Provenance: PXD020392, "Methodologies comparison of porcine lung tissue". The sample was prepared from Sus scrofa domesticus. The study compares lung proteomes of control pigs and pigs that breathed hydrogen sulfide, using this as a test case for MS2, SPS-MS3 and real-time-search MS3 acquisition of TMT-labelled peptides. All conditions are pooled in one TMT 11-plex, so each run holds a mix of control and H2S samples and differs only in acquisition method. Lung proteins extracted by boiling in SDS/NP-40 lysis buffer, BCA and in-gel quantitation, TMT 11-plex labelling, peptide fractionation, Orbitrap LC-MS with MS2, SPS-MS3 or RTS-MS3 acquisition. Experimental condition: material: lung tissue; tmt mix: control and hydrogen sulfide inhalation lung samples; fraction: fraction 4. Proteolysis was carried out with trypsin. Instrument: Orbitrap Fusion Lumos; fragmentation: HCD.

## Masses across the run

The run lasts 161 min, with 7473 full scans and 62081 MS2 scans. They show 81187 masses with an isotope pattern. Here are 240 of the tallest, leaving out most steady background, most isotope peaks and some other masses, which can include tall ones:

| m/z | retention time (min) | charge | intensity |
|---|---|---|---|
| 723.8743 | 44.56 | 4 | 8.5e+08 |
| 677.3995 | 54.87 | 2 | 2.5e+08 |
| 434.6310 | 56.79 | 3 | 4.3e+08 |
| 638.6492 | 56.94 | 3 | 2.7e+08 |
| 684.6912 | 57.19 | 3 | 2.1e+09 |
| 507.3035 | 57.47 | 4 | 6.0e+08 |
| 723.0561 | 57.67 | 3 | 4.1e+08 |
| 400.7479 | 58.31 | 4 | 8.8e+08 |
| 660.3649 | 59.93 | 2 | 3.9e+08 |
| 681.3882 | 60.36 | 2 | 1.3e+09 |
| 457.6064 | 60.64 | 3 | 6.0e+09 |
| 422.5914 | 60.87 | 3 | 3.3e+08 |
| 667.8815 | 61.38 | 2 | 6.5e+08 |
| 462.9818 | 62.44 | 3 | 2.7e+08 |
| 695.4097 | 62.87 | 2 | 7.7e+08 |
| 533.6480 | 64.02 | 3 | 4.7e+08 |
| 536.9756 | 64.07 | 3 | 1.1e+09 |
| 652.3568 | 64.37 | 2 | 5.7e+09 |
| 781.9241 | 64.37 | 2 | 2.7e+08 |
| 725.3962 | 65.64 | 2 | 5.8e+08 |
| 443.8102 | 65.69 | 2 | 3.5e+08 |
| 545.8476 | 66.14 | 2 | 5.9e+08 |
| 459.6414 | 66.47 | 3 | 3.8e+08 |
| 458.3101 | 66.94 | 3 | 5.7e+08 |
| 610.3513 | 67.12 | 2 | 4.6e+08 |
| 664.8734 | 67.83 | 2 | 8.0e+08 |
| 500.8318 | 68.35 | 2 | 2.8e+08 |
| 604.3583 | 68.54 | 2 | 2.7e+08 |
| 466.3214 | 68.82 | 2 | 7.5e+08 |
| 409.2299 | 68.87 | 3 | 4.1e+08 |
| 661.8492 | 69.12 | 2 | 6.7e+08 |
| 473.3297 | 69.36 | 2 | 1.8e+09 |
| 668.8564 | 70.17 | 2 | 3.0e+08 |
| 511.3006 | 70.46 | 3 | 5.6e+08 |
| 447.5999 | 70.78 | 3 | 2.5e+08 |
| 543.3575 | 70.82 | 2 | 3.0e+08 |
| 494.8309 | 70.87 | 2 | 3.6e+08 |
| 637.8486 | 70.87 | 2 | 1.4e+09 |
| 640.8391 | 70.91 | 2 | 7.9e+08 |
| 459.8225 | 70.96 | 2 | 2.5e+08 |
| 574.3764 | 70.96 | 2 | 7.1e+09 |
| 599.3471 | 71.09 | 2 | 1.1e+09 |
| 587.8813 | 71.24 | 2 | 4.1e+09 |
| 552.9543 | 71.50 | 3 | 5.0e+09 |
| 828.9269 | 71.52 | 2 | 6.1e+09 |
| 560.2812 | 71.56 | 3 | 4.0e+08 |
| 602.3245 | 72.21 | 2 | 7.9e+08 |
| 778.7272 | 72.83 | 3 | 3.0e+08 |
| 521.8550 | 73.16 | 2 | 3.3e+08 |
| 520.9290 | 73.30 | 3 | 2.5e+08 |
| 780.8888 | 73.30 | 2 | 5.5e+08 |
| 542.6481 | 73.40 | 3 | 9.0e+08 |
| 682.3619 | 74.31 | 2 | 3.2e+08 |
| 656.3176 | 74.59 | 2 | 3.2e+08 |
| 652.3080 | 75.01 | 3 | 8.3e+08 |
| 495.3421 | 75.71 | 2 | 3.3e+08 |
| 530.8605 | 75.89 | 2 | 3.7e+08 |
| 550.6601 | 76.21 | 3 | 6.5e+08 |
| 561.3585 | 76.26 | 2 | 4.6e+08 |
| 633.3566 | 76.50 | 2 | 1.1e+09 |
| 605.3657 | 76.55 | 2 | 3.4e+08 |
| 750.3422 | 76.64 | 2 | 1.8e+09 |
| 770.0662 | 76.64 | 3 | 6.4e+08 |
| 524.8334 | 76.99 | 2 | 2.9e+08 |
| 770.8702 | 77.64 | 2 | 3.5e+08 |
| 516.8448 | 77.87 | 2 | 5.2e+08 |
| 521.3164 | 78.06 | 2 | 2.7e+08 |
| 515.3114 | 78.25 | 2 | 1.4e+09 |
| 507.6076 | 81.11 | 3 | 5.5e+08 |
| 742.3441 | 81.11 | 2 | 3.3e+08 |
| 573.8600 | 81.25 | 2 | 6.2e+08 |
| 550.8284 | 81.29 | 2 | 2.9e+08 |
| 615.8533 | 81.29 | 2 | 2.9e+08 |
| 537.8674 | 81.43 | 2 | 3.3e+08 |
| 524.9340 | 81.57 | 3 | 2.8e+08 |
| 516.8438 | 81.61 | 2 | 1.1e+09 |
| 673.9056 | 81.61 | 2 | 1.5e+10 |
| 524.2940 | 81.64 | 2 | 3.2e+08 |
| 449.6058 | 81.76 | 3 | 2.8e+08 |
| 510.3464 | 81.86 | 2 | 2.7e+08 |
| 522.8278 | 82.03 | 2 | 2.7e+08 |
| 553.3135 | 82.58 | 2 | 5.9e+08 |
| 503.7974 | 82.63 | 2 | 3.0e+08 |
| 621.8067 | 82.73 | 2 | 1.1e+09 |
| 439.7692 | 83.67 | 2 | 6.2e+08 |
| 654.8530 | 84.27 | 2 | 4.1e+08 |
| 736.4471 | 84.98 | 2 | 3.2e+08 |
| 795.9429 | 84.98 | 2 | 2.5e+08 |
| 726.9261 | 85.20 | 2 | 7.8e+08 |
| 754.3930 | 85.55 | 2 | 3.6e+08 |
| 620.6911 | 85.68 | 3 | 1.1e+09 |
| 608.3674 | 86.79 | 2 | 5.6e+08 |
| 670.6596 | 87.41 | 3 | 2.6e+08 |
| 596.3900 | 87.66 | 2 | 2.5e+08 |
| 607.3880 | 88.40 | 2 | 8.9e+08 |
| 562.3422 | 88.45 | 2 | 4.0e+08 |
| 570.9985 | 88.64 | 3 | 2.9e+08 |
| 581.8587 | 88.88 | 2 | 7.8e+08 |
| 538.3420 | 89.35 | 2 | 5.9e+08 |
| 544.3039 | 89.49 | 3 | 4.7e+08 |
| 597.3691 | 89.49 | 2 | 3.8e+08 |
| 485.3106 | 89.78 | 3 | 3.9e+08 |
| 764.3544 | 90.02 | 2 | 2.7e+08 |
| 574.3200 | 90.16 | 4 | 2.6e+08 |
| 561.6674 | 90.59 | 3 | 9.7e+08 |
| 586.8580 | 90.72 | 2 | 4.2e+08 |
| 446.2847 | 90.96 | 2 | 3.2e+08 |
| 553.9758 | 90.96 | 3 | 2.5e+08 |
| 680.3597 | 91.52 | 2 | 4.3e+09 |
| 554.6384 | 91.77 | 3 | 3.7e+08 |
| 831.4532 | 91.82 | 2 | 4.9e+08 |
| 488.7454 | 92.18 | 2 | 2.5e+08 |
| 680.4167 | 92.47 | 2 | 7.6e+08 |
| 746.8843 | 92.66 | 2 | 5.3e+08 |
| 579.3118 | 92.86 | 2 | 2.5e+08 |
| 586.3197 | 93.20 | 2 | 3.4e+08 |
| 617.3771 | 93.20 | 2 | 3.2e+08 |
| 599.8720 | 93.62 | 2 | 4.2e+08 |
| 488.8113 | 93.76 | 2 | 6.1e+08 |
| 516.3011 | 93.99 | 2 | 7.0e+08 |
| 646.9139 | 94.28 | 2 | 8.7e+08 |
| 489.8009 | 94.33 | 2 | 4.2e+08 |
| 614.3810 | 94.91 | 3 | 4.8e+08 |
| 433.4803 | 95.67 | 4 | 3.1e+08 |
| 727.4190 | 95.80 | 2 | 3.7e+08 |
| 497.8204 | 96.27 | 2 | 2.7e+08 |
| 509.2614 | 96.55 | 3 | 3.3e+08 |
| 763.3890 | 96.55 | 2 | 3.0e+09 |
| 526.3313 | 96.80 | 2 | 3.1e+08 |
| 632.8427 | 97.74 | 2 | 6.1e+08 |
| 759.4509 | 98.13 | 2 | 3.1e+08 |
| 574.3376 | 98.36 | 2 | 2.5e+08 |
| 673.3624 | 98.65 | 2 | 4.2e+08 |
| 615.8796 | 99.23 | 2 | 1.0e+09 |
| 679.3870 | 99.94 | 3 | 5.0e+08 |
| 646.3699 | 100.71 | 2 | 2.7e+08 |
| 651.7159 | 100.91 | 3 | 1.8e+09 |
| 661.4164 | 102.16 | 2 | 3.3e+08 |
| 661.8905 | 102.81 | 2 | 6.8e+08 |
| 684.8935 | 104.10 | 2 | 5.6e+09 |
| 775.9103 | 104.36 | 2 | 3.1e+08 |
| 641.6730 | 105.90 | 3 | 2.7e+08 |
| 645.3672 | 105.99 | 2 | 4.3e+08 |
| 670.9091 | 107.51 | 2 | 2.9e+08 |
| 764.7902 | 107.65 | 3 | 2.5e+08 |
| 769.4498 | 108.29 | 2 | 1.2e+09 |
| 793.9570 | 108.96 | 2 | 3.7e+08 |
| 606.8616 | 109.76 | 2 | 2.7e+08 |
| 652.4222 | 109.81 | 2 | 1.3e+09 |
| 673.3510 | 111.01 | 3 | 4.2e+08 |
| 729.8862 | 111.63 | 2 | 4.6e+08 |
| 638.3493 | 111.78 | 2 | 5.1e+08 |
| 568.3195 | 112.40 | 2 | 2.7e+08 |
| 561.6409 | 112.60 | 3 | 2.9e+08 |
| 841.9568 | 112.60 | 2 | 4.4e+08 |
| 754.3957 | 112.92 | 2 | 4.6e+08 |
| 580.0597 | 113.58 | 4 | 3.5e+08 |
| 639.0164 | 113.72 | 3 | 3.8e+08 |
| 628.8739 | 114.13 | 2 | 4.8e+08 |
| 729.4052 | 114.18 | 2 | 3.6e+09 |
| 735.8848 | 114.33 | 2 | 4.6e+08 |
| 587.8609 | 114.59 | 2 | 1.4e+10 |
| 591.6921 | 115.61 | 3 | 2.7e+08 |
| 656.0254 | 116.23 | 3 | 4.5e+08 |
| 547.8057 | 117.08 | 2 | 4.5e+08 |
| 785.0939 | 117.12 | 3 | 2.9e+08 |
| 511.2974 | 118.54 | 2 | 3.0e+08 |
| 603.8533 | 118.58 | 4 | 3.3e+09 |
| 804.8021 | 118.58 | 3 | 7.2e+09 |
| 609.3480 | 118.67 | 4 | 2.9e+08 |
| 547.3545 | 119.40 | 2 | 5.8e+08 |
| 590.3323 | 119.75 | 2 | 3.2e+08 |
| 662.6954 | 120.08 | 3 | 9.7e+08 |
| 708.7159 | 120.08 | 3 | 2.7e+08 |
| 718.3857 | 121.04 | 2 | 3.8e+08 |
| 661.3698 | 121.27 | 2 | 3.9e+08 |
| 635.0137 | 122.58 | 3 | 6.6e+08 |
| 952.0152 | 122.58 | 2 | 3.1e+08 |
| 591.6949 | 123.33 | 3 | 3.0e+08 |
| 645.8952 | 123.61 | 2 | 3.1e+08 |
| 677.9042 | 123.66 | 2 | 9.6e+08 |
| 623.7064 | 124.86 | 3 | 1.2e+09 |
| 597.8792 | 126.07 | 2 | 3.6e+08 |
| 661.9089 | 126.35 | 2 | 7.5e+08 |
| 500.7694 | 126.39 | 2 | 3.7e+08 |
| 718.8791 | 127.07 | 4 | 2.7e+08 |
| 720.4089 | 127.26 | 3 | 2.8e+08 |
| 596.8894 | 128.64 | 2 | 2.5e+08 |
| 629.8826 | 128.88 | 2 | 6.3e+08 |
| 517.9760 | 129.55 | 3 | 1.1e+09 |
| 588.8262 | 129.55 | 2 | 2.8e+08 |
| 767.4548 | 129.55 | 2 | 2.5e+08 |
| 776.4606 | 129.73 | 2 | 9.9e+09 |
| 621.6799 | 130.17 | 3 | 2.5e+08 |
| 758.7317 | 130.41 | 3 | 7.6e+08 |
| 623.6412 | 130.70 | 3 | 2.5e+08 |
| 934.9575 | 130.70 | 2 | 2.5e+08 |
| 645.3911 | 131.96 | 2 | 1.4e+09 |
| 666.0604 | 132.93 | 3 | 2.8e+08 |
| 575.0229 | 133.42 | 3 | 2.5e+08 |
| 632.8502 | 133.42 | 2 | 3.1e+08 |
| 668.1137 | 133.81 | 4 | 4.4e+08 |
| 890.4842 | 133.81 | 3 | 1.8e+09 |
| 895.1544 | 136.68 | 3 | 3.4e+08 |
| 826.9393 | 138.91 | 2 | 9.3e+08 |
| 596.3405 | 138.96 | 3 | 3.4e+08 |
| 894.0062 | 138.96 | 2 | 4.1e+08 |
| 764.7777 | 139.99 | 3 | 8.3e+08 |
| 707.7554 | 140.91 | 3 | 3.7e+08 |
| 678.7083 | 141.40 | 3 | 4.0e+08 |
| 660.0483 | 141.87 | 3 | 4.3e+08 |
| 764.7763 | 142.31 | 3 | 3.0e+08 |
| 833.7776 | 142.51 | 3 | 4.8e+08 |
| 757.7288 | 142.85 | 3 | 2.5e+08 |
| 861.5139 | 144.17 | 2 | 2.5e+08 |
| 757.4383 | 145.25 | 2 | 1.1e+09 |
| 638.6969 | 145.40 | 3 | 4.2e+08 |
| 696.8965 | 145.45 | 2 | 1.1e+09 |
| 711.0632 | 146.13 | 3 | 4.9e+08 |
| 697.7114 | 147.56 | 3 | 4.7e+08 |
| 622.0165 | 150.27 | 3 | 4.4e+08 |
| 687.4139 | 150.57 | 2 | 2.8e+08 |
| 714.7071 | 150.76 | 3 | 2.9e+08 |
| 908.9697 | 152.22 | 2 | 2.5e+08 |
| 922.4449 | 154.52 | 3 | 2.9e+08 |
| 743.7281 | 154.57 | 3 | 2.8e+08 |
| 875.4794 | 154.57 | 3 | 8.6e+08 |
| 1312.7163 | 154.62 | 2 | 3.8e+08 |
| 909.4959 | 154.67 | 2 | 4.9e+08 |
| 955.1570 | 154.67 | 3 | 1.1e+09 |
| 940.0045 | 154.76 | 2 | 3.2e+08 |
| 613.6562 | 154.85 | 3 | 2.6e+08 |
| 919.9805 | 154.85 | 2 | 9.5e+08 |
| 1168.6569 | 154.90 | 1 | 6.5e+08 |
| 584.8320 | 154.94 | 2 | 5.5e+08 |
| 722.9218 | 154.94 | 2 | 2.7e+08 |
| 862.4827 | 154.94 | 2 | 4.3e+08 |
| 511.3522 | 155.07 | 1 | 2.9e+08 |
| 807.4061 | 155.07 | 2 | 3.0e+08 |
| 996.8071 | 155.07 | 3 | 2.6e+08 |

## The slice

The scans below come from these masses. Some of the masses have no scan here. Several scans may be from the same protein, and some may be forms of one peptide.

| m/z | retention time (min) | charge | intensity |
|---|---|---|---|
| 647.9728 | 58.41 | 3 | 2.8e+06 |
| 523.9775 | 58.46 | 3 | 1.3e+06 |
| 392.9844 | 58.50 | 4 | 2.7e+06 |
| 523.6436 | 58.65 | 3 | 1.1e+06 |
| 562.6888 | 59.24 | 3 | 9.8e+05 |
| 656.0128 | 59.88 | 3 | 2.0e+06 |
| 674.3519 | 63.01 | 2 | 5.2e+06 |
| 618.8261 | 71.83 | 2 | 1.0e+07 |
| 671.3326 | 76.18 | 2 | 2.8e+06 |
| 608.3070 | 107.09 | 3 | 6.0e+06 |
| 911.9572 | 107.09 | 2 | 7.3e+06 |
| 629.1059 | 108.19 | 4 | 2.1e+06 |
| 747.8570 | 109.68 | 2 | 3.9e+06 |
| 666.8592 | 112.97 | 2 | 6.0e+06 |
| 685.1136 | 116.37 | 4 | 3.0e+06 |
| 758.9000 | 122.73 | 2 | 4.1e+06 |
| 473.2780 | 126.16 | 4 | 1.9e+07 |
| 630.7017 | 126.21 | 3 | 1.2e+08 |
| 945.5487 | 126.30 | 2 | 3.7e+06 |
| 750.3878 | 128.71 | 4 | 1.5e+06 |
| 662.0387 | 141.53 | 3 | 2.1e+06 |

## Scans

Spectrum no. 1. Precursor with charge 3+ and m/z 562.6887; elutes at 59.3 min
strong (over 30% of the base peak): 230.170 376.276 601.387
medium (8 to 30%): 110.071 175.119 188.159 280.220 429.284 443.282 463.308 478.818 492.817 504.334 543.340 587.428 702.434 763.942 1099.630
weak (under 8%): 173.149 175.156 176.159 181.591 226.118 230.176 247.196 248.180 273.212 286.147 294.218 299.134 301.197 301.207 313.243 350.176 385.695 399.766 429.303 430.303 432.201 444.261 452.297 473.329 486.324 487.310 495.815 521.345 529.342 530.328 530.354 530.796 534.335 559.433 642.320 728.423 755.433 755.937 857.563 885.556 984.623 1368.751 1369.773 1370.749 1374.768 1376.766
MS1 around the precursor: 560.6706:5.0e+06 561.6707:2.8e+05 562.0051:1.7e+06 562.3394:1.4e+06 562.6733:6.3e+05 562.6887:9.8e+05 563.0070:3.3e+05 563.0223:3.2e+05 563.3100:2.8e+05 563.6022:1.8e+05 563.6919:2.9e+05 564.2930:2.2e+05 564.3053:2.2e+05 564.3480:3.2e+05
Explained peaks: 230.170 whole tag | 294.218 b_1++ | 299.134 PGGS internal | 301.197 y_3++ | 376.276 y_1 | 399.766 b_4++ | 443.282 b_5++ | 486.324 y_2-H2O | 487.310 y_2-NH3 | 492.817 b_6++ | 504.334 y_2 | 534.335 b_7-H2O++ | 543.340 b_7++ | 559.433 a_1 | 587.428 b_1 | 601.387 y_3 | 702.434 y_4 | 857.563 a_5 | 885.556 b_5 | 984.623 b_6 | 1099.630 y_9
Best candidate: [TMT6plex]-K[TMT6plex]PGGSVTPQK[TMT6plex], firm
Source protein: Adenylate cyclase type 5 (ADCY5, I3L9P4)

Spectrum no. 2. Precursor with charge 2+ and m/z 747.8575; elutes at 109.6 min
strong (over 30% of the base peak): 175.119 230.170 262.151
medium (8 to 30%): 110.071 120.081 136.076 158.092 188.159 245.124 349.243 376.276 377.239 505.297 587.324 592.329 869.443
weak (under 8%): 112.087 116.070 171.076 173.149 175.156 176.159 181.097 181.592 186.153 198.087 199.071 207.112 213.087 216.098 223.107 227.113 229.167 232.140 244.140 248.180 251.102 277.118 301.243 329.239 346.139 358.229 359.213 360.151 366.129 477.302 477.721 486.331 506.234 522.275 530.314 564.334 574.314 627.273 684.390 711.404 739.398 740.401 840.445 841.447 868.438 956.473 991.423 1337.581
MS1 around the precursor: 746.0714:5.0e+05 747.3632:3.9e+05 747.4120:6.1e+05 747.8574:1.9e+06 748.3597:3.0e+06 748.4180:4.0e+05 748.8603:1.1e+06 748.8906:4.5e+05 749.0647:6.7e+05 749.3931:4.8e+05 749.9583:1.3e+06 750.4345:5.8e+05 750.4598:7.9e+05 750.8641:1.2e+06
Explained peaks: 112.087 imm. R-NH3 | 120.081 imm. F | 136.076 imm. Y | 158.092 y_1-NH3 | 175.119 y_1 | 198.087 QS-H2O internal | 216.098 QS internal | 223.107 SY-CO internal | 230.170 whole tag | 244.140 y_2-H2O | 245.124 y_2-NH3 | 251.102 SY internal | 262.151 y_2 | 277.118 FE internal | 349.243 a_1 | 360.151 y_3-NH3 | 366.129 SYD internal | 377.239 b_1 | 477.302 a_2 | 505.297 b_2 | 564.334 a_3 | 574.314 b_3-H2O | 592.329 b_3 | 627.273 y_5 | 711.404 a_4 | 739.398 b_4 | 840.445 a_5 | 868.438 b_5
Best candidate: [TMT6plex]-FQSFESYDSR, firm
Source protein: A-kinase anchoring protein 8 (AKAP8, A0A8D1AXB0)

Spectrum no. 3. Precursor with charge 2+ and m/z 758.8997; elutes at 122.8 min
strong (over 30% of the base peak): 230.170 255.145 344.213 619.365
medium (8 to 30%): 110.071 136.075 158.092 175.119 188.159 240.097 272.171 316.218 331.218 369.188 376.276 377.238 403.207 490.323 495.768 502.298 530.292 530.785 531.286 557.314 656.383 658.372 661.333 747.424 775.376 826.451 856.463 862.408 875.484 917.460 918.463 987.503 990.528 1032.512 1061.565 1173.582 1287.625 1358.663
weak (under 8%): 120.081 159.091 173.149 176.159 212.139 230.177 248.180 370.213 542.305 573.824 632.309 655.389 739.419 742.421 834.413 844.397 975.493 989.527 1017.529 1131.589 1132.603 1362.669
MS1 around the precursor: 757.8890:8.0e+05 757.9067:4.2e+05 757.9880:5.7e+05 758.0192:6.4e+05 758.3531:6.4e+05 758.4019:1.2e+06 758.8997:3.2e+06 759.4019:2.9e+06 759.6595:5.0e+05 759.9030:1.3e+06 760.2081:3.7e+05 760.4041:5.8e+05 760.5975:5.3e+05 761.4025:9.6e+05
Explained peaks: 158.092 y_1-NH3 | 159.091 imm. W | 175.119 y_1 | 230.170 whole tag | 255.145 y_2-NH3 | 272.171 y_2 | 316.218 a_1 | 344.213 b_1 | 369.188 y_3-NH3 | 502.298 a_2 | 530.292 b_2 | 542.305 y_5 | 655.389 y_6 | 661.333 b_3 | 742.421 y_7 | 775.376 b_4 | 834.413 a_5 | 844.397 b_5-H2O | 856.463 y_8 | 862.408 b_5 | 975.493 b_6 | 987.503 y_9 | 1032.512 b_7 | 1131.589 b_8 | 1173.582 y_10
Best candidate: [TMT6plex]-NWMNSLGVNPR, firm
Source protein: Lymphocyte cytosolic protein 1 (LCP1, A0A4X1SET8)

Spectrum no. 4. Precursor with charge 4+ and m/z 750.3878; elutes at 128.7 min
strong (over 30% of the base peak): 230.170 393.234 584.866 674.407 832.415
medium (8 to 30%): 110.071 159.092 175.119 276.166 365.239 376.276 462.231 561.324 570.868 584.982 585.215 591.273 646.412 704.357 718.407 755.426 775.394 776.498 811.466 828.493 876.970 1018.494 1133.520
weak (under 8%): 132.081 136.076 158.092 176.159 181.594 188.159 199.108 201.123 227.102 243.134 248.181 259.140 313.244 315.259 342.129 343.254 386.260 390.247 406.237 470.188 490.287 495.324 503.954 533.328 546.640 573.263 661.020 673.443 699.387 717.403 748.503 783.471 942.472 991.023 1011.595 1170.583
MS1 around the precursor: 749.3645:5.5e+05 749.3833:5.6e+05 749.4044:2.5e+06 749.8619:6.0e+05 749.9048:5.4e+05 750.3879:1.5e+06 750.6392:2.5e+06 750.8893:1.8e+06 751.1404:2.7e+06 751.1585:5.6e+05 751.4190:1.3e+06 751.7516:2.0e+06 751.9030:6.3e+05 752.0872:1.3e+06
Explained peaks: 110.071 imm. H | 136.076 imm. Y | 158.092 y_1-NH3 | 159.092 imm. W | 175.119 y_1 | 199.108 PE-CO internal | 227.102 PE internal | 230.170 whole tag | 243.134 LE internal | 259.140 y_2-NH3 | 276.166 y_2 | 342.129 PEN[Deamidated] internal | 365.239 a_1 | 390.247 b_6+++ | 393.234 b_1 | 406.237 b_5++ | 462.231 y_4 | 470.188 PEN[Deamidated]Q internal | 490.287 b_2 | 495.324 HK[TMT6plex] internal | 503.954 b_9+++ | 533.328 a_3 | 546.640 b_10+++ | 561.324 b_3 | 573.263 y_5-H2O | 584.866 b_6++ | 584.982 b_11+++ | 585.215 PEN[Deamidated]QD internal | 591.273 y_5 | 646.412 a_4 | 661.020 b_13+++ | 674.407 b_4 | 699.387 K[TMT6plex]PEN[Deamidated] internal | 704.357 y_6 | 755.426 b_9++ | 775.394 y_7 | 776.498 PALHK[TMT6plex] internal | 783.471 a_5 | 811.466 b_5 | 832.415 y_8 | 876.970 b_11++ | 991.023 b_13++ | 1018.494 y_9 | 1133.520 y_10
Best candidate: [TMT6plex]-YPALHK[TMT6plex]PEN[Deamidated]QDIDWGALEGETR, good
Source protein: Lymphocyte cytosolic protein 1 (LCP1, A0A4X1SET8)

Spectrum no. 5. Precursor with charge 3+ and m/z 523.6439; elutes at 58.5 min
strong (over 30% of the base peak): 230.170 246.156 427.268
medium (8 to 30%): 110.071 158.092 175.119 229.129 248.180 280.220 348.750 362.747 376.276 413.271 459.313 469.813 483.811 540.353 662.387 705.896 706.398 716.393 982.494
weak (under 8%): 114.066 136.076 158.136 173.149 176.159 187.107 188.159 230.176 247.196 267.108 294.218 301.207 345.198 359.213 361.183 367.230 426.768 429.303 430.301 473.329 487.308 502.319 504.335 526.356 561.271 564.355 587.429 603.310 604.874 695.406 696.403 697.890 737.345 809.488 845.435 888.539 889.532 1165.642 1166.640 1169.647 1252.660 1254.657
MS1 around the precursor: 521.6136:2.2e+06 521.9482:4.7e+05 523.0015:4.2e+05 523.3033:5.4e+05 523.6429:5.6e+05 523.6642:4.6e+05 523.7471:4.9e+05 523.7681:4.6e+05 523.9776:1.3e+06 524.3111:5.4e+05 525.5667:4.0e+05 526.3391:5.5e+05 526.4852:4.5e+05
Explained peaks: 110.071 imm. H | 158.092 y_1-NH3 | 175.119 y_1 | 229.129 y_2-NH3 | 230.170 whole tag | 246.156 y_2 | 267.108 HE internal | 294.218 b_1++ | 361.183 y_3 | 362.747 b_2++ | 427.268 b_3++ | 483.811 b_4++ | 540.353 b_5++ | 587.429 b_1 | 603.310 y_5 | 604.874 b_6++ | 662.387 b_7++ | 716.393 y_6 | 845.435 y_7 | 982.494 y_8
Best candidate: [TMT6plex]-K[TMT6plex]HELLEDAR, firm
Source protein: SAM domain-containing protein (A0A4X1SHJ3)

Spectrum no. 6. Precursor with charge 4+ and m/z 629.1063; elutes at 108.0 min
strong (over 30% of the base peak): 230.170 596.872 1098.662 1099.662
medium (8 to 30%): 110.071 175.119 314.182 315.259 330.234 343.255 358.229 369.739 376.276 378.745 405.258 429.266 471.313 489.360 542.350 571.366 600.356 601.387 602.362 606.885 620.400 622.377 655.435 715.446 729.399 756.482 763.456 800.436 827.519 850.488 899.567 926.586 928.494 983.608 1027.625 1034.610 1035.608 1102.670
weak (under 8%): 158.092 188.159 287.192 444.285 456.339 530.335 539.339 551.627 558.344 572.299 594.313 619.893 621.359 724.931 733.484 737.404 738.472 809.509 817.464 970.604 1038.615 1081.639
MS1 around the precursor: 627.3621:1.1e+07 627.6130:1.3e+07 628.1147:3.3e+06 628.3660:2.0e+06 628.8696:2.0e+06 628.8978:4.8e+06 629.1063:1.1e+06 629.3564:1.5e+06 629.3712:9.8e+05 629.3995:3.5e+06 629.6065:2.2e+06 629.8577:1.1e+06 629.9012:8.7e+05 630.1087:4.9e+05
Explained peaks: 110.071 imm. H | 230.170 whole tag | 330.234 a_1 | 358.229 b_1 | 376.276 y_1 | 471.313 b_2 | 489.360 y_2 | 551.627 b_10+++ | 594.313 b_11+++ | 600.356 b_3 | 620.400 y_3 | 724.931 y_8++ | 729.399 b_4 | 733.484 y_4 | 800.436 b_5 | 928.494 b_6
Best candidate: [TMT6plex]-QLEEAQHDK[TMT6plex]DQLMLK[TMT6plex], firm
Source protein: SAM domain-containing protein (A0A4X1SHJ3)
Probable second peptide in the scan: [TMT6plex]-GAALITAVGVR, charge 2, m/z 628.90; its peaks: 175.119 y_1 | 429.266 b_3 | 542.350 b_4 | 602.362 y_6 | 655.435 b_5 | 715.446 y_7 | 756.482 b_6 | 827.519 b_7 | 899.567 y_9 | 926.586 b_8 | 970.604 y_10 | 983.608 b_9

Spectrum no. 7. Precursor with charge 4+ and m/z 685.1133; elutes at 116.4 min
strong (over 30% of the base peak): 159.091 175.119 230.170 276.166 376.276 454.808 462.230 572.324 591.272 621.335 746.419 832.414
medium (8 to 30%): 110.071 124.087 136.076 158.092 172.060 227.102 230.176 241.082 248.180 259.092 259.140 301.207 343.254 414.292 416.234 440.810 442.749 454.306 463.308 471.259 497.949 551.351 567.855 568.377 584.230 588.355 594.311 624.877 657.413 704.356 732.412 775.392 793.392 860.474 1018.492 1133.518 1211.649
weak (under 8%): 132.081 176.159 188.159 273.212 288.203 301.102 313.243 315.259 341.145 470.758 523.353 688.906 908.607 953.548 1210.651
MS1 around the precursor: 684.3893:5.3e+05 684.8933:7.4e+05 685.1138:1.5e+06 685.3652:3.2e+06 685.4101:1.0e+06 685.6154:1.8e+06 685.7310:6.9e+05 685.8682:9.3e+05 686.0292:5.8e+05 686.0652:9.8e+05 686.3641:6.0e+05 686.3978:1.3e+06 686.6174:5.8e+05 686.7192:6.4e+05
Relative to scan 4, the neutral mass is about 261.10 Da lighter. The peaks in common include that scan's y_2, y_4, y_5, y_6, y_7, y_8, y_9 and y_10. Shifted by that mass, divided by the ion's charge: that scan's b_9++ to 624.877 (b_7++ here), b_11++ to 746.419 (b_9++ here), b_11+++ to 497.949 (b_9+++ here), b_13++ to 860.474 (b_11++ here).
Explained peaks: 110.071 imm. H | 158.092 y_1-NH3 | 159.091 imm. W | 175.119 y_1 | 227.102 PE internal | 230.170 whole tag | 259.140 y_2-NH3 | 273.212 a_1 | 276.166 y_2 | 301.207 b_1 | 341.145 PEN internal | 414.292 b_2 | 454.808 b_4++ | 462.230 y_4 | 497.949 b_9+++ | 523.353 a_3 | 551.351 b_3 | 567.855 b_6++ | 584.230 PENQD internal | 591.272 y_5 | 624.877 b_7++ | 688.906 b_8++ | 704.356 y_6 | 746.419 b_9++ | 775.392 y_7 | 832.414 y_8 | 860.474 b_11++ | 908.607 b_4 | 1018.492 y_9 | 1133.518 y_10
Best candidate: [TMT6plex]-ALHK[TMT6plex]PENQDIDWGALEGETR, firm
Source protein: Lymphocyte cytosolic protein 1 (LCP1, A0A4X1SET8)

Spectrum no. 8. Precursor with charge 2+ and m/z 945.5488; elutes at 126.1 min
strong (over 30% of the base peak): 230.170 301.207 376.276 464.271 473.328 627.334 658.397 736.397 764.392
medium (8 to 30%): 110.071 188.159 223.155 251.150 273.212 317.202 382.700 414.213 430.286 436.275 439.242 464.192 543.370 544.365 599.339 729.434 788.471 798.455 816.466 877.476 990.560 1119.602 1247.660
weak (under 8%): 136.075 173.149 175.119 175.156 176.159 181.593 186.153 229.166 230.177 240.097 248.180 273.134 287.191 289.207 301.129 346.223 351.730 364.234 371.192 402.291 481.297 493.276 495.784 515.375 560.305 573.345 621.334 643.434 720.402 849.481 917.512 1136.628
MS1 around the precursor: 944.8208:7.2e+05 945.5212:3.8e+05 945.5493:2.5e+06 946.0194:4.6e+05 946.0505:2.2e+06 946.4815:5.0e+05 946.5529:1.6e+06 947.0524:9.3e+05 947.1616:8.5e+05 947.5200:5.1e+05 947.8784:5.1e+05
Explained peaks: 110.071 imm. H | 136.075 imm. Y | 223.155 HL-CO internal | 230.170 whole tag | 251.150 HL internal | 273.134 YH-CO internal | 273.212 a_1 | 301.129 YH internal | 301.207 b_1 | 364.234 HLL internal | 371.192 LEQ internal | 376.276 y_1 | 414.213 YHL internal | 436.275 a_2 | 464.192 YYH internal | 464.271 b_2 | 473.328 y_2 | 493.276 HLLE internal | 495.784 b_6++ | 544.365 y_3 | 560.305 b_7++ | 599.339 a_3 | 627.334 b_3 | 643.434 y_4 | 736.397 a_4 | 764.392 b_4 | 849.481 a_5 | 877.476 b_5 | 990.560 b_6 | 1119.602 b_7 | 1247.660 b_8
Best candidate: [TMT6plex]-AYYHLLEQVAPK[TMT6plex], firm
Source protein: Lymphocyte cytosolic protein 1 (LCP1, A0A4X1SET8)

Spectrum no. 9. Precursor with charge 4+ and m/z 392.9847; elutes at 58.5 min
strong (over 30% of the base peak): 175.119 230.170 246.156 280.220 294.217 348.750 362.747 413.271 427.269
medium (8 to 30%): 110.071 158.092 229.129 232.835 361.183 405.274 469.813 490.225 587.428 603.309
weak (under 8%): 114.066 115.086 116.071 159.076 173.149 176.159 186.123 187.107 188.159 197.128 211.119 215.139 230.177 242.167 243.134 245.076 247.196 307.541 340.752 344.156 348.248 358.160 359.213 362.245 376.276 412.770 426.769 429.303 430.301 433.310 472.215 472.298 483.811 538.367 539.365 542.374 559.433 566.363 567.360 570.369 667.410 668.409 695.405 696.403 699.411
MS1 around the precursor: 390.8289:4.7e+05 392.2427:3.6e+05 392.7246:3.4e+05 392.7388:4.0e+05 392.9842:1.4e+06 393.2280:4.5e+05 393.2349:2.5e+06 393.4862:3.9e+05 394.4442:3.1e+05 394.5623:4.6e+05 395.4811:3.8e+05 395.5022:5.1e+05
Same neutral mass as scan 5, at another charge and at about the same time. Shared peaks include that scan's b_1++, b_2++, b_3++, b_4++, y_1, y_2, y_3 and y_5.
Explained peaks: 110.071 imm. H | 158.092 y_1-NH3 | 175.119 y_1 | 215.139 EL-CO internal | 229.129 y_2-NH3 | 230.170 whole tag | 242.167 b_2+++ | 243.134 EL internal | 245.076 ED internal | 246.156 y_2 | 294.217 b_1++ | 344.156 y_3-NH3 | 358.160 LED internal | 361.183 y_3 | 362.747 b_2++ | 427.269 b_3++ | 472.215 y_4-H2O | 483.811 b_4++ | 490.225 y_4 | 559.433 a_1 | 587.428 b_1 | 603.309 y_5
Best candidate: [TMT6plex]-K[TMT6plex]HELLEDAR, firm
Source protein: SAM domain-containing protein (A0A4X1SHJ3)

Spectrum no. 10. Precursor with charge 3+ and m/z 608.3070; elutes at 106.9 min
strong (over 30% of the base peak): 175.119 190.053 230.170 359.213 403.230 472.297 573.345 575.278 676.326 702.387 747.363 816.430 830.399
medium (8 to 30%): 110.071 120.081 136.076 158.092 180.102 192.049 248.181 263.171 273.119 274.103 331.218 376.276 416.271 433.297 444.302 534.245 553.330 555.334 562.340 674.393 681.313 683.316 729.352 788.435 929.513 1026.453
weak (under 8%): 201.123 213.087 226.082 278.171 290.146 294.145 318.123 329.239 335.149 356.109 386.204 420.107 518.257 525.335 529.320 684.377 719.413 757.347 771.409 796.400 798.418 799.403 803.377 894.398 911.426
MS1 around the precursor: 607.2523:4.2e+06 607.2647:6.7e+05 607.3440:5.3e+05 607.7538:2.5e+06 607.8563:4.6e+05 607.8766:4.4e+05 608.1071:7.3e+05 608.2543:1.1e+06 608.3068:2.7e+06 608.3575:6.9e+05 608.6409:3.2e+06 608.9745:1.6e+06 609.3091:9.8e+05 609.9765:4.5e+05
Explained peaks: 158.092 y_1-NH3 | 175.119 y_1 | 230.170 whole tag | 273.119 y_2-NH3 | 274.103 TGD internal | 290.146 y_2 | 331.218 a_1 | 359.213 b_1 | 386.204 y_3-NH3 | 403.230 y_3 | 444.302 a_2 | 472.297 b_2 | 518.257 y_4 | 555.334 b_3-H2O | 573.345 b_3 | 575.278 y_5 | 674.393 a_4 | 676.326 y_6 | 684.377 b_4-H2O | 702.387 b_4 | 729.352 y_7-H2O | 747.363 y_7 | 788.435 a_5 | 798.418 b_5-H2O | 799.403 b_5-NH3 | 816.430 b_5 | 830.399 y_8-CH4SO | 894.398 y_8 | 929.513 b_6
Best candidate: [TMT6plex]-EITENLM[Oxidation]ATGDLDR, firm
Source protein: Lymphocyte cytosolic protein 1 (LCP1, A0A4X1SET8)

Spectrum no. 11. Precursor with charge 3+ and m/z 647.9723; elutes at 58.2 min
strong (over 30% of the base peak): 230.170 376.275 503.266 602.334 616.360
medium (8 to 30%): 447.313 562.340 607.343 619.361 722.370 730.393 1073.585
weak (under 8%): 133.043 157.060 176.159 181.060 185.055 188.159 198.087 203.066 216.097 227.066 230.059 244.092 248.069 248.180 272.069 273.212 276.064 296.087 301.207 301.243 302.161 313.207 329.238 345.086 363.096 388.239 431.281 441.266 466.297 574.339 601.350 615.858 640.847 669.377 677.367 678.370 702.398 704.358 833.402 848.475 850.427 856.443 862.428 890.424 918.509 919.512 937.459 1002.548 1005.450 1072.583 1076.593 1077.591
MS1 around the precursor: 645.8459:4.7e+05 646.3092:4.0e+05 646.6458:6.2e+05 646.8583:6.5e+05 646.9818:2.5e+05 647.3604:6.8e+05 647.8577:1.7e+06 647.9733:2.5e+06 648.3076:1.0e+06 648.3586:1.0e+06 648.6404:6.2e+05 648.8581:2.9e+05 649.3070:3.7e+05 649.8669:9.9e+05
Explained peaks: none made
Best candidate: no reliable match

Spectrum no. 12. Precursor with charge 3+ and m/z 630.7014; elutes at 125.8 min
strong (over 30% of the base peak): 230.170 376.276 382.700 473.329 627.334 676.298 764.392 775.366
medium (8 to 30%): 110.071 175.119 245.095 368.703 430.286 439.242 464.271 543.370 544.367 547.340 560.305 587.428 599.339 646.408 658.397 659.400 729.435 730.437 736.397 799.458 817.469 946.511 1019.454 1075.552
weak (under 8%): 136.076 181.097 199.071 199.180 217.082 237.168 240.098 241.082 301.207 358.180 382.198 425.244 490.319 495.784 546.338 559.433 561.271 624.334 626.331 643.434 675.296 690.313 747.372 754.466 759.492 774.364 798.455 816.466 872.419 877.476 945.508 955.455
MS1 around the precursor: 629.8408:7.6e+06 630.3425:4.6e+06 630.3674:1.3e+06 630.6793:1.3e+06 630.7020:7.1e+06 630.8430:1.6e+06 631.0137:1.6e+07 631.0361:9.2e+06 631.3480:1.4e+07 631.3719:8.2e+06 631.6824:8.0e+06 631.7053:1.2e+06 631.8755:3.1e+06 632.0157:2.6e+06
Same neutral mass as scan 8, in a different charge state and at about the same time. The peaks in common include scan 8's b_4, b_5, b_6++, b_7++, y_1, y_2, y_3 and y_4.
Explained peaks: 110.071 imm. H | 136.076 imm. Y | 230.170 whole tag | 237.168 y_2++ | 301.207 b_1 | 376.276 y_1 | 382.700 b_4++ | 439.242 b_5++ | 464.271 b_2 | 473.329 y_2 | 495.784 b_6++ | 544.367 y_3 | 560.305 b_7++ | 599.339 a_3 | 624.334 b_8++ | 627.334 b_3 | 643.434 y_4 | 736.397 a_4 | 754.466 y_5-NH3 | 764.392 b_4 | 877.476 b_5
Best candidate: [TMT6plex]-AYYHLLEQVAPK[TMT6plex], firm
Source protein: Lymphocyte cytosolic protein 1 (LCP1, A0A4X1SET8)

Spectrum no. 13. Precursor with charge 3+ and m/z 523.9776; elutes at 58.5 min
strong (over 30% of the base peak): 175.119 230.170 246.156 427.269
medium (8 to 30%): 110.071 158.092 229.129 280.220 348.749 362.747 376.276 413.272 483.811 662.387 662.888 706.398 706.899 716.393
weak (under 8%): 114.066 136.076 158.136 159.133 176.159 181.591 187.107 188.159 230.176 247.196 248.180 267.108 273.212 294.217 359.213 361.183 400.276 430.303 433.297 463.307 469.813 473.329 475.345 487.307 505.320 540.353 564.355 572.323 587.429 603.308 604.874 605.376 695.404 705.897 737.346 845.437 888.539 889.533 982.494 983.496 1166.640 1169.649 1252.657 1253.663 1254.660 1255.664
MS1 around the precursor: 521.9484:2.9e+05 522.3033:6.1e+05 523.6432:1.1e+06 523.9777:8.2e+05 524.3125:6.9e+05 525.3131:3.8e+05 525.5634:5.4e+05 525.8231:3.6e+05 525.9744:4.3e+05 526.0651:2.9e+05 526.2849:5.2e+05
Explained peaks: 110.071 imm. H | 158.092 y_1-NH3 | 175.119 y_1 | 229.129 y_2-NH3 | 230.170 whole tag | 246.156 y_2 | 267.108 HE internal | 294.217 b_1++ | 361.183 y_3 | 362.747 b_2++ | 427.269 b_3++ | 483.811 b_4++ | 540.353 b_5++ | 587.429 b_1 | 603.308 y_5 | 604.874 b_6++ | 605.376 b_6++ isotope | 662.387 b_7++ | 662.888 b_7++ isotope | 716.393 y_6 | 845.437 y_7 | 982.494 y_8 | 983.496 y_8 isotope
Best candidate: [TMT6plex]-K[TMT6plex]HELLEDAR at M+1, firm
Source protein: SAM domain-containing protein (A0A4X1SHJ3)

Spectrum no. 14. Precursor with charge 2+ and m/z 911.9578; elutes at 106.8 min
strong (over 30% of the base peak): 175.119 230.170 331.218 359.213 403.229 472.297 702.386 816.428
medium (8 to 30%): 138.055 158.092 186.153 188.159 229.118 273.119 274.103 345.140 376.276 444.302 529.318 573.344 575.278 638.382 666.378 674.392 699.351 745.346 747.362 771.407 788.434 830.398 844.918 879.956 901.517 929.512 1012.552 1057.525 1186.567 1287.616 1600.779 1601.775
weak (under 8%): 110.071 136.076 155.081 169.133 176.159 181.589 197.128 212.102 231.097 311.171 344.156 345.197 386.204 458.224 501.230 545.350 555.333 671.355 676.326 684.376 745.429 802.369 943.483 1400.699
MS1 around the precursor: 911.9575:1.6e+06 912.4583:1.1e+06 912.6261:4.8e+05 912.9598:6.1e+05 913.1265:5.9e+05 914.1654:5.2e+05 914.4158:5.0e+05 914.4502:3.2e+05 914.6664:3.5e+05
The same neutral mass as scan 10, at another charge and at about the same time. The peaks in common include that scan's b_4, b_5, b_6, y_1, y_3, y_5, y_6 and y_7.
Explained peaks: 158.092 y_1-NH3 | 175.119 y_1 | 229.118 DL internal | 230.170 whole tag | 231.097 TE internal | 273.119 y_2-NH3 | 274.103 TGD internal | 331.218 a_1 | 345.140 TEN internal | 359.213 b_1 | 386.204 y_3-NH3 | 403.229 y_3 | 444.302 a_2 | 458.224 ITEN internal | 472.297 b_2 | 501.230 y_4-NH3 | 545.350 a_3 | 555.333 b_3-H2O | 573.344 b_3 | 575.278 y_5 | 674.392 a_4 | 676.326 y_6 | 684.376 b_4-H2O | 702.386 b_4 | 747.362 y_7 | 788.434 a_5 | 816.428 b_5 | 830.398 y_8-CH4SO | 879.956 precursor-CH4SO++ | 901.517 a_6 | 929.512 b_6 | 943.483 y_9-CH4SO | 1012.552 b_7-CH4SO | 1057.525 y_10-CH4SO | 1186.567 y_11-CH4SO | 1287.616 y_12-CH4SO | 1400.699 y_13-CH4SO
Best candidate: [TMT6plex]-EITENLM[Oxidation]ATGDLDR, firm
Source protein: Lymphocyte cytosolic protein 1 (LCP1, A0A4X1SET8)

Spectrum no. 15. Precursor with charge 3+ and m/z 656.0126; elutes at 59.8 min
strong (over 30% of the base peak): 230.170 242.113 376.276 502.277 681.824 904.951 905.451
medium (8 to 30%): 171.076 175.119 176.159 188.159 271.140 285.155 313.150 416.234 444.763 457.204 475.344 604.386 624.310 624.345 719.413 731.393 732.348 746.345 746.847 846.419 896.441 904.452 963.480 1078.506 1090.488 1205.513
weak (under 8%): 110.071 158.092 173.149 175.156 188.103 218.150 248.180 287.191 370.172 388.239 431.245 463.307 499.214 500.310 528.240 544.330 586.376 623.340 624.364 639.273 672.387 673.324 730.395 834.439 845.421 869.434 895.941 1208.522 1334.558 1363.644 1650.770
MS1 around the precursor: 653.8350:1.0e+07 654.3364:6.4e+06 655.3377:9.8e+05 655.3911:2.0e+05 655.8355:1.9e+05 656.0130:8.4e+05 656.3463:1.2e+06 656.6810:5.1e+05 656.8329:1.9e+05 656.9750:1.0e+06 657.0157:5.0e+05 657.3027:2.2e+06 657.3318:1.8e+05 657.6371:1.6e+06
Explained peaks: 230.170 whole tag | 287.191 b_1 | 376.276 y_1 | 388.239 a_2 | 416.234 b_2 | 444.763 b_4++ | 475.344 y_2 | 502.277 b_5++ | 586.376 y_3-H2O | 604.386 y_3 | 624.310 b_7++ | 681.824 b_8++ | 719.413 y_4 | 746.345 b_9++ | 746.847 b_9++ isotope | 834.439 y_5 | 963.480 y_6 | 1078.506 y_7
Best candidate: [TMT6plex]-GEK[TMT6plex]DDEDDEVK[TMT6plex], firm
Source protein: A-kinase anchoring protein 8 (AKAP8, A0A8D1AXB0)

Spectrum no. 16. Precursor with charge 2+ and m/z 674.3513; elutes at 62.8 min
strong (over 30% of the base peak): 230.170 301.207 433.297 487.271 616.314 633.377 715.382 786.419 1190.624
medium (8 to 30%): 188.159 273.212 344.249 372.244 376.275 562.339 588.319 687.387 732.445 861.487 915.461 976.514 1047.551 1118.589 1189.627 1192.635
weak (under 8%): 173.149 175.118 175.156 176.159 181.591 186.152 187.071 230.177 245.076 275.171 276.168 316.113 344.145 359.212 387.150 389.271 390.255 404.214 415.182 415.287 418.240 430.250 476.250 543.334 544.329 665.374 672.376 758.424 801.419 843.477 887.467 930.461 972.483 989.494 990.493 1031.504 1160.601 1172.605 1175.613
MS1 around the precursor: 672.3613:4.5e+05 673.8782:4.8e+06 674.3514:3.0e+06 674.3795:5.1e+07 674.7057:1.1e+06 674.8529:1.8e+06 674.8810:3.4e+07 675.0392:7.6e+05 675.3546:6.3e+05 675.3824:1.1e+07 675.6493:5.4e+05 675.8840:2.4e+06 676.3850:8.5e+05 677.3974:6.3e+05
Explained peaks: 175.118 y_1 | 230.170 whole tag | 359.212 b_1 | 418.240 y_4 | 430.250 b_2 | 543.334 b_3 | 672.376 b_4 | 801.419 b_5 | 930.461 b_6 | 989.494 y_9 | 1031.504 b_7
Best candidate: [TMT6plex]-EALEEETAAR, good
Source protein: Rab GTPase-binding effector protein 2 (RABEP2, A0A8D1NHZ1)
Probable second peptide in the scan: [TMT6plex]-AADEVAEGK[TMT6plex], charge 2, m/z 674.38; its peaks: 372.244 b_2 | 376.275 y_1 | 433.297 y_2 | 487.271 b_3 | 562.339 y_3 | 616.314 b_4 | 633.377 y_4 | 715.382 b_5 | 732.445 y_5 | 786.419 b_6 | 861.487 y_6 | 915.461 b_7 | 972.483 b_8 | 976.514 y_7 | 1047.551 y_8

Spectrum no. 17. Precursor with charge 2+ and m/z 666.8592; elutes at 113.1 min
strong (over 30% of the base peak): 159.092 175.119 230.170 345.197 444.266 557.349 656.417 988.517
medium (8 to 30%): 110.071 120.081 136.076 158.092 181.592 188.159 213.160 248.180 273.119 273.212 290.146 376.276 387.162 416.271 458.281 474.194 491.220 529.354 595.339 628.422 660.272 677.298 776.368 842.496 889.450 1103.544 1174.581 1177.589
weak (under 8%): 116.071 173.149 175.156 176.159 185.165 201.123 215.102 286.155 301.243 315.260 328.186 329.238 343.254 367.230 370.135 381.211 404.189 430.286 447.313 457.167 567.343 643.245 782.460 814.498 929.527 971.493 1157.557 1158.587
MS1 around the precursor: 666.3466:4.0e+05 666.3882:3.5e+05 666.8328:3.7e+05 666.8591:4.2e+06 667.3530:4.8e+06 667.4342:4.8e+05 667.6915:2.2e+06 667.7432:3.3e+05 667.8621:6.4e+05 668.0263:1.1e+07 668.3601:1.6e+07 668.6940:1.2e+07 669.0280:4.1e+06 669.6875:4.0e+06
Explained peaks: 158.092 y_1-NH3 | 159.092 imm. W | 175.119 y_1 | 185.165 VL-CO internal | 213.160 VL internal | 230.170 whole tag | 273.119 y_2-NH3 | 286.155 VW internal | 290.146 y_2 | 345.197 b_1 | 387.162 y_3-NH3 | 404.189 y_3 | 416.271 a_2 | 444.266 b_2 | 474.194 y_4-NH3 | 491.220 y_4 | 529.354 a_3 | 557.349 b_3 | 628.422 a_4 | 656.417 b_4 | 660.272 y_5-NH3 | 677.298 y_5 | 776.368 y_6 | 814.498 a_5 | 842.496 b_5 | 889.450 y_7 | 929.527 b_6 | 971.493 y_8-NH3 | 988.517 y_8 | 1158.587 b_8
Best candidate: [TMT6plex]-DVLVWSNDR, firm
Source protein: SAM domain-containing protein (A0A4X1SHJ3)

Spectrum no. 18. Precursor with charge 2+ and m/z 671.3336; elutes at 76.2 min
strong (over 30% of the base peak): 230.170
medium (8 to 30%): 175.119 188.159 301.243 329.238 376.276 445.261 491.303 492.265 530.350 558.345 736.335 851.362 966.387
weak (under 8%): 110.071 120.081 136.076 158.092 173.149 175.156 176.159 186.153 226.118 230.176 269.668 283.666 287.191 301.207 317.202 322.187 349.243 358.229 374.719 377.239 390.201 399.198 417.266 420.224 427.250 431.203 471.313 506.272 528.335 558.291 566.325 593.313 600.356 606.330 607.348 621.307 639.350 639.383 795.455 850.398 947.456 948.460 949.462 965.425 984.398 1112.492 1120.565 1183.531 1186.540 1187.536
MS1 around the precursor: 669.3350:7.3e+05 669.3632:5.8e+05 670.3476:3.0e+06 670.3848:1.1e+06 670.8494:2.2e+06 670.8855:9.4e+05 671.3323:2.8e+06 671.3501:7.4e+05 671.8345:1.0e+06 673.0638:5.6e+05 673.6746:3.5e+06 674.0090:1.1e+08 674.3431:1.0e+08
Explained peaks: 120.081 imm. F | 230.170 whole tag | 349.243 a_1 | 376.276 y_1 | 377.239 b_1 | 491.303 y_2 | 492.265 b_2 | 593.313 a_3 | 606.330 y_3 | 621.307 b_3 | 736.335 b_4 | 850.398 y_5 | 851.362 b_5 | 965.425 y_6 | 966.387 b_6
Best candidate: [TMT6plex]-FDEDDDK[TMT6plex], firm
Source protein: SAM domain-containing protein (A0A4X1SHJ3)

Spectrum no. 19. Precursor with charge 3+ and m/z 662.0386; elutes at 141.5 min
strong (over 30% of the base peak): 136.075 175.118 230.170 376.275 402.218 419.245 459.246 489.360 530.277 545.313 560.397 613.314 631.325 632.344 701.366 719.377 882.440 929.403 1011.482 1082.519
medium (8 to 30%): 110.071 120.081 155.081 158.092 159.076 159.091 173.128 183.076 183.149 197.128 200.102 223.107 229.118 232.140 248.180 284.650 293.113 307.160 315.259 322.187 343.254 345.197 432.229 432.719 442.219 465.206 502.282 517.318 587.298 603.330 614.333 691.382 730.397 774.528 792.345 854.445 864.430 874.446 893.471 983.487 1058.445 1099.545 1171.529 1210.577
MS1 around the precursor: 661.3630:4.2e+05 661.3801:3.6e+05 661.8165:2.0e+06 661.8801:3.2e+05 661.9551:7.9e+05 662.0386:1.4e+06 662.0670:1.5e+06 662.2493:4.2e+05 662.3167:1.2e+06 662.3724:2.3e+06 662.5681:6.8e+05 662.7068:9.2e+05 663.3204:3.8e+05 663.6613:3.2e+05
Explained peaks: 136.075 imm. Y | 200.102 AQ internal | 230.170 whole tag | 293.113 YE internal | 345.197 b_1 | 376.275 y_1 | 432.229 b_2 | 489.360 y_2 | 517.318 a_3 | 545.313 b_3 | 560.397 y_3 | 614.333 b_4-H2O | 632.344 b_4 | 691.382 a_5 | 701.366 b_5-H2O | 719.377 b_5 | 774.528 y_5 | 854.445 a_6 | 864.430 b_6-H2O | 882.440 b_6 | 983.487 a_7 | 1011.482 b_7 | 1082.519 b_8 | 1210.577 b_9
Best candidate: [TMT6plex]-DSISSYEAQITALK[TMT6plex], firm
Source protein: Rab GTPase-binding effector protein 2 (RABEP2, A0A8D1NHZ1)

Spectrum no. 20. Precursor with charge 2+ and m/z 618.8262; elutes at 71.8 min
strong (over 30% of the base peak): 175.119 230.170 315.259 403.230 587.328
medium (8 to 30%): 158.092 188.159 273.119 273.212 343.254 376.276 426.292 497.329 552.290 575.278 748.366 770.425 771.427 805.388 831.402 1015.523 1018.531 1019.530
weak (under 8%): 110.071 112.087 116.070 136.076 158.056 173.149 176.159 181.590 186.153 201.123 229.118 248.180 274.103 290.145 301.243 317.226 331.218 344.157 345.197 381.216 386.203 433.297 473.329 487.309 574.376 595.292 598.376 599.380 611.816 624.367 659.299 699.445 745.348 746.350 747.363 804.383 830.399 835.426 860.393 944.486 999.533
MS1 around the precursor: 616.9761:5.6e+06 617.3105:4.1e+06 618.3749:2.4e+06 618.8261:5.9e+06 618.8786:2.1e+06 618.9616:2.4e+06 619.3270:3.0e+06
Against scan 10, this peptide measures about 586.26 Da lighter. Recurring here: that scan's y_1, y_2, y_3, y_5 and y_7. Shifted by that mass: that scan's b_6 to 343.254 (b_1 here).
Explained peaks: 112.087 imm. R-NH3 | 158.092 y_1-NH3 | 175.119 y_1 | 230.170 whole tag | 273.119 y_2-NH3 | 274.103 TGD internal | 290.145 y_2 | 315.259 a_1 | 343.254 b_1 | 386.203 y_3-NH3 | 403.230 y_3 | 426.292 b_2-CH4SO | 497.329 b_3-CH4SO | 575.278 y_5 | 598.376 b_4-CH4SO | 659.299 y_6-NH3 | 747.363 y_7 | 770.425 b_6-CH4SO | 830.399 y_8-CH4SO
Best candidate: [TMT6plex]-LM[Oxidation]ATGDLDR, firm
Source protein: Lymphocyte cytosolic protein 1 (LCP1, A0A4X1SET8)

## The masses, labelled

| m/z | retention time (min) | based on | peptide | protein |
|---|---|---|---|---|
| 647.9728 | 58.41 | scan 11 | unknown | - |
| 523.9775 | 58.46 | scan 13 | [TMT6plex]-K[TMT6plex]HELLEDAR at M+1 | SAM domain-containing protein (A0A4X1SHJ3) |
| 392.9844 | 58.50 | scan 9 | [TMT6plex]-K[TMT6plex]HELLEDAR | SAM domain-containing protein (A0A4X1SHJ3) |
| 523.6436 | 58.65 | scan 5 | [TMT6plex]-K[TMT6plex]HELLEDAR | SAM domain-containing protein (A0A4X1SHJ3) |
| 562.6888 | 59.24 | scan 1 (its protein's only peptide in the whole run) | [TMT6plex]-K[TMT6plex]PGGSVTPQK[TMT6plex] | ADCY5 (rests on one peptide) |
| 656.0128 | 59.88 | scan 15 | [TMT6plex]-GEK[TMT6plex]DDEDDEVK[TMT6plex] | AKAP8 |
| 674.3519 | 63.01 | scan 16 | [TMT6plex]-EALEEETAAR | RABEP2 |
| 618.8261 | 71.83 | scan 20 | [TMT6plex]-LM[Oxidation]ATGDLDR | LCP1 |
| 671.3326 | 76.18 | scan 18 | [TMT6plex]-FDEDDDK[TMT6plex] | SAM domain-containing protein (A0A4X1SHJ3) |
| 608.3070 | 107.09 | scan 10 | [TMT6plex]-EITENLM[Oxidation]ATGDLDR | LCP1 |
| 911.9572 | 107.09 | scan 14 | [TMT6plex]-EITENLM[Oxidation]ATGDLDR | LCP1 |
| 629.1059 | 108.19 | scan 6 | [TMT6plex]-QLEEAQHDK[TMT6plex]DQLMLK[TMT6plex] | SAM domain-containing protein (A0A4X1SHJ3) |
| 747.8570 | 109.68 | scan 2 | [TMT6plex]-FQSFESYDSR | AKAP8 |
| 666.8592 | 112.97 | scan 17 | [TMT6plex]-DVLVWSNDR | SAM domain-containing protein (A0A4X1SHJ3) |
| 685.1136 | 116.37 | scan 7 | [TMT6plex]-ALHK[TMT6plex]PENQDIDWGALEGETR | LCP1 |
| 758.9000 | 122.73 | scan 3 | [TMT6plex]-NWMNSLGVNPR | LCP1 |
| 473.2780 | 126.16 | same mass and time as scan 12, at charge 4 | [TMT6plex]-AYYHLLEQVAPK[TMT6plex] | LCP1 |
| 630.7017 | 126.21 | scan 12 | [TMT6plex]-AYYHLLEQVAPK[TMT6plex] | LCP1 |
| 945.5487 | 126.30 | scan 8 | [TMT6plex]-AYYHLLEQVAPK[TMT6plex] | LCP1 |
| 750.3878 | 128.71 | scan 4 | [TMT6plex]-YPALHK[TMT6plex]PEN[Deamidated]QDIDWGALEGETR | LCP1 |
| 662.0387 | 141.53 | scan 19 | [TMT6plex]-DSISSYEAQITALK[TMT6plex] | RABEP2 |

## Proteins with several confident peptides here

- Scans 2 and 15: 2 peptides of A-kinase anchoring protein 8 (AKAP8, A0A8D1AXB0). These scans cover residues 145-154 and 373-383 of its 708 residues.
- Scans 3, 4, 7, 8, 10, 12, 14 and 20: 6 peptides of Lymphocyte cytosolic protein 1 (LCP1, A0A4X1SET8). These scans cover residues 92-105, 347-358, 423-444 and 451-461 of its 676 residues.
- Scans 5, 6, 9, 13, 17 and 18: 4 peptides of SAM domain-containing protein (A0A4X1SHJ3). These scans cover residues 489-503, 871-879, 1057-1065 and 1136-1142 of its 1212 residues.
- Scans 16 and 19: 2 peptides of Rab GTPase-binding effector protein 2 (RABEP2, A0A8D1NHZ1). These scans cover residues 186-199 and 544-553 of its 662 residues.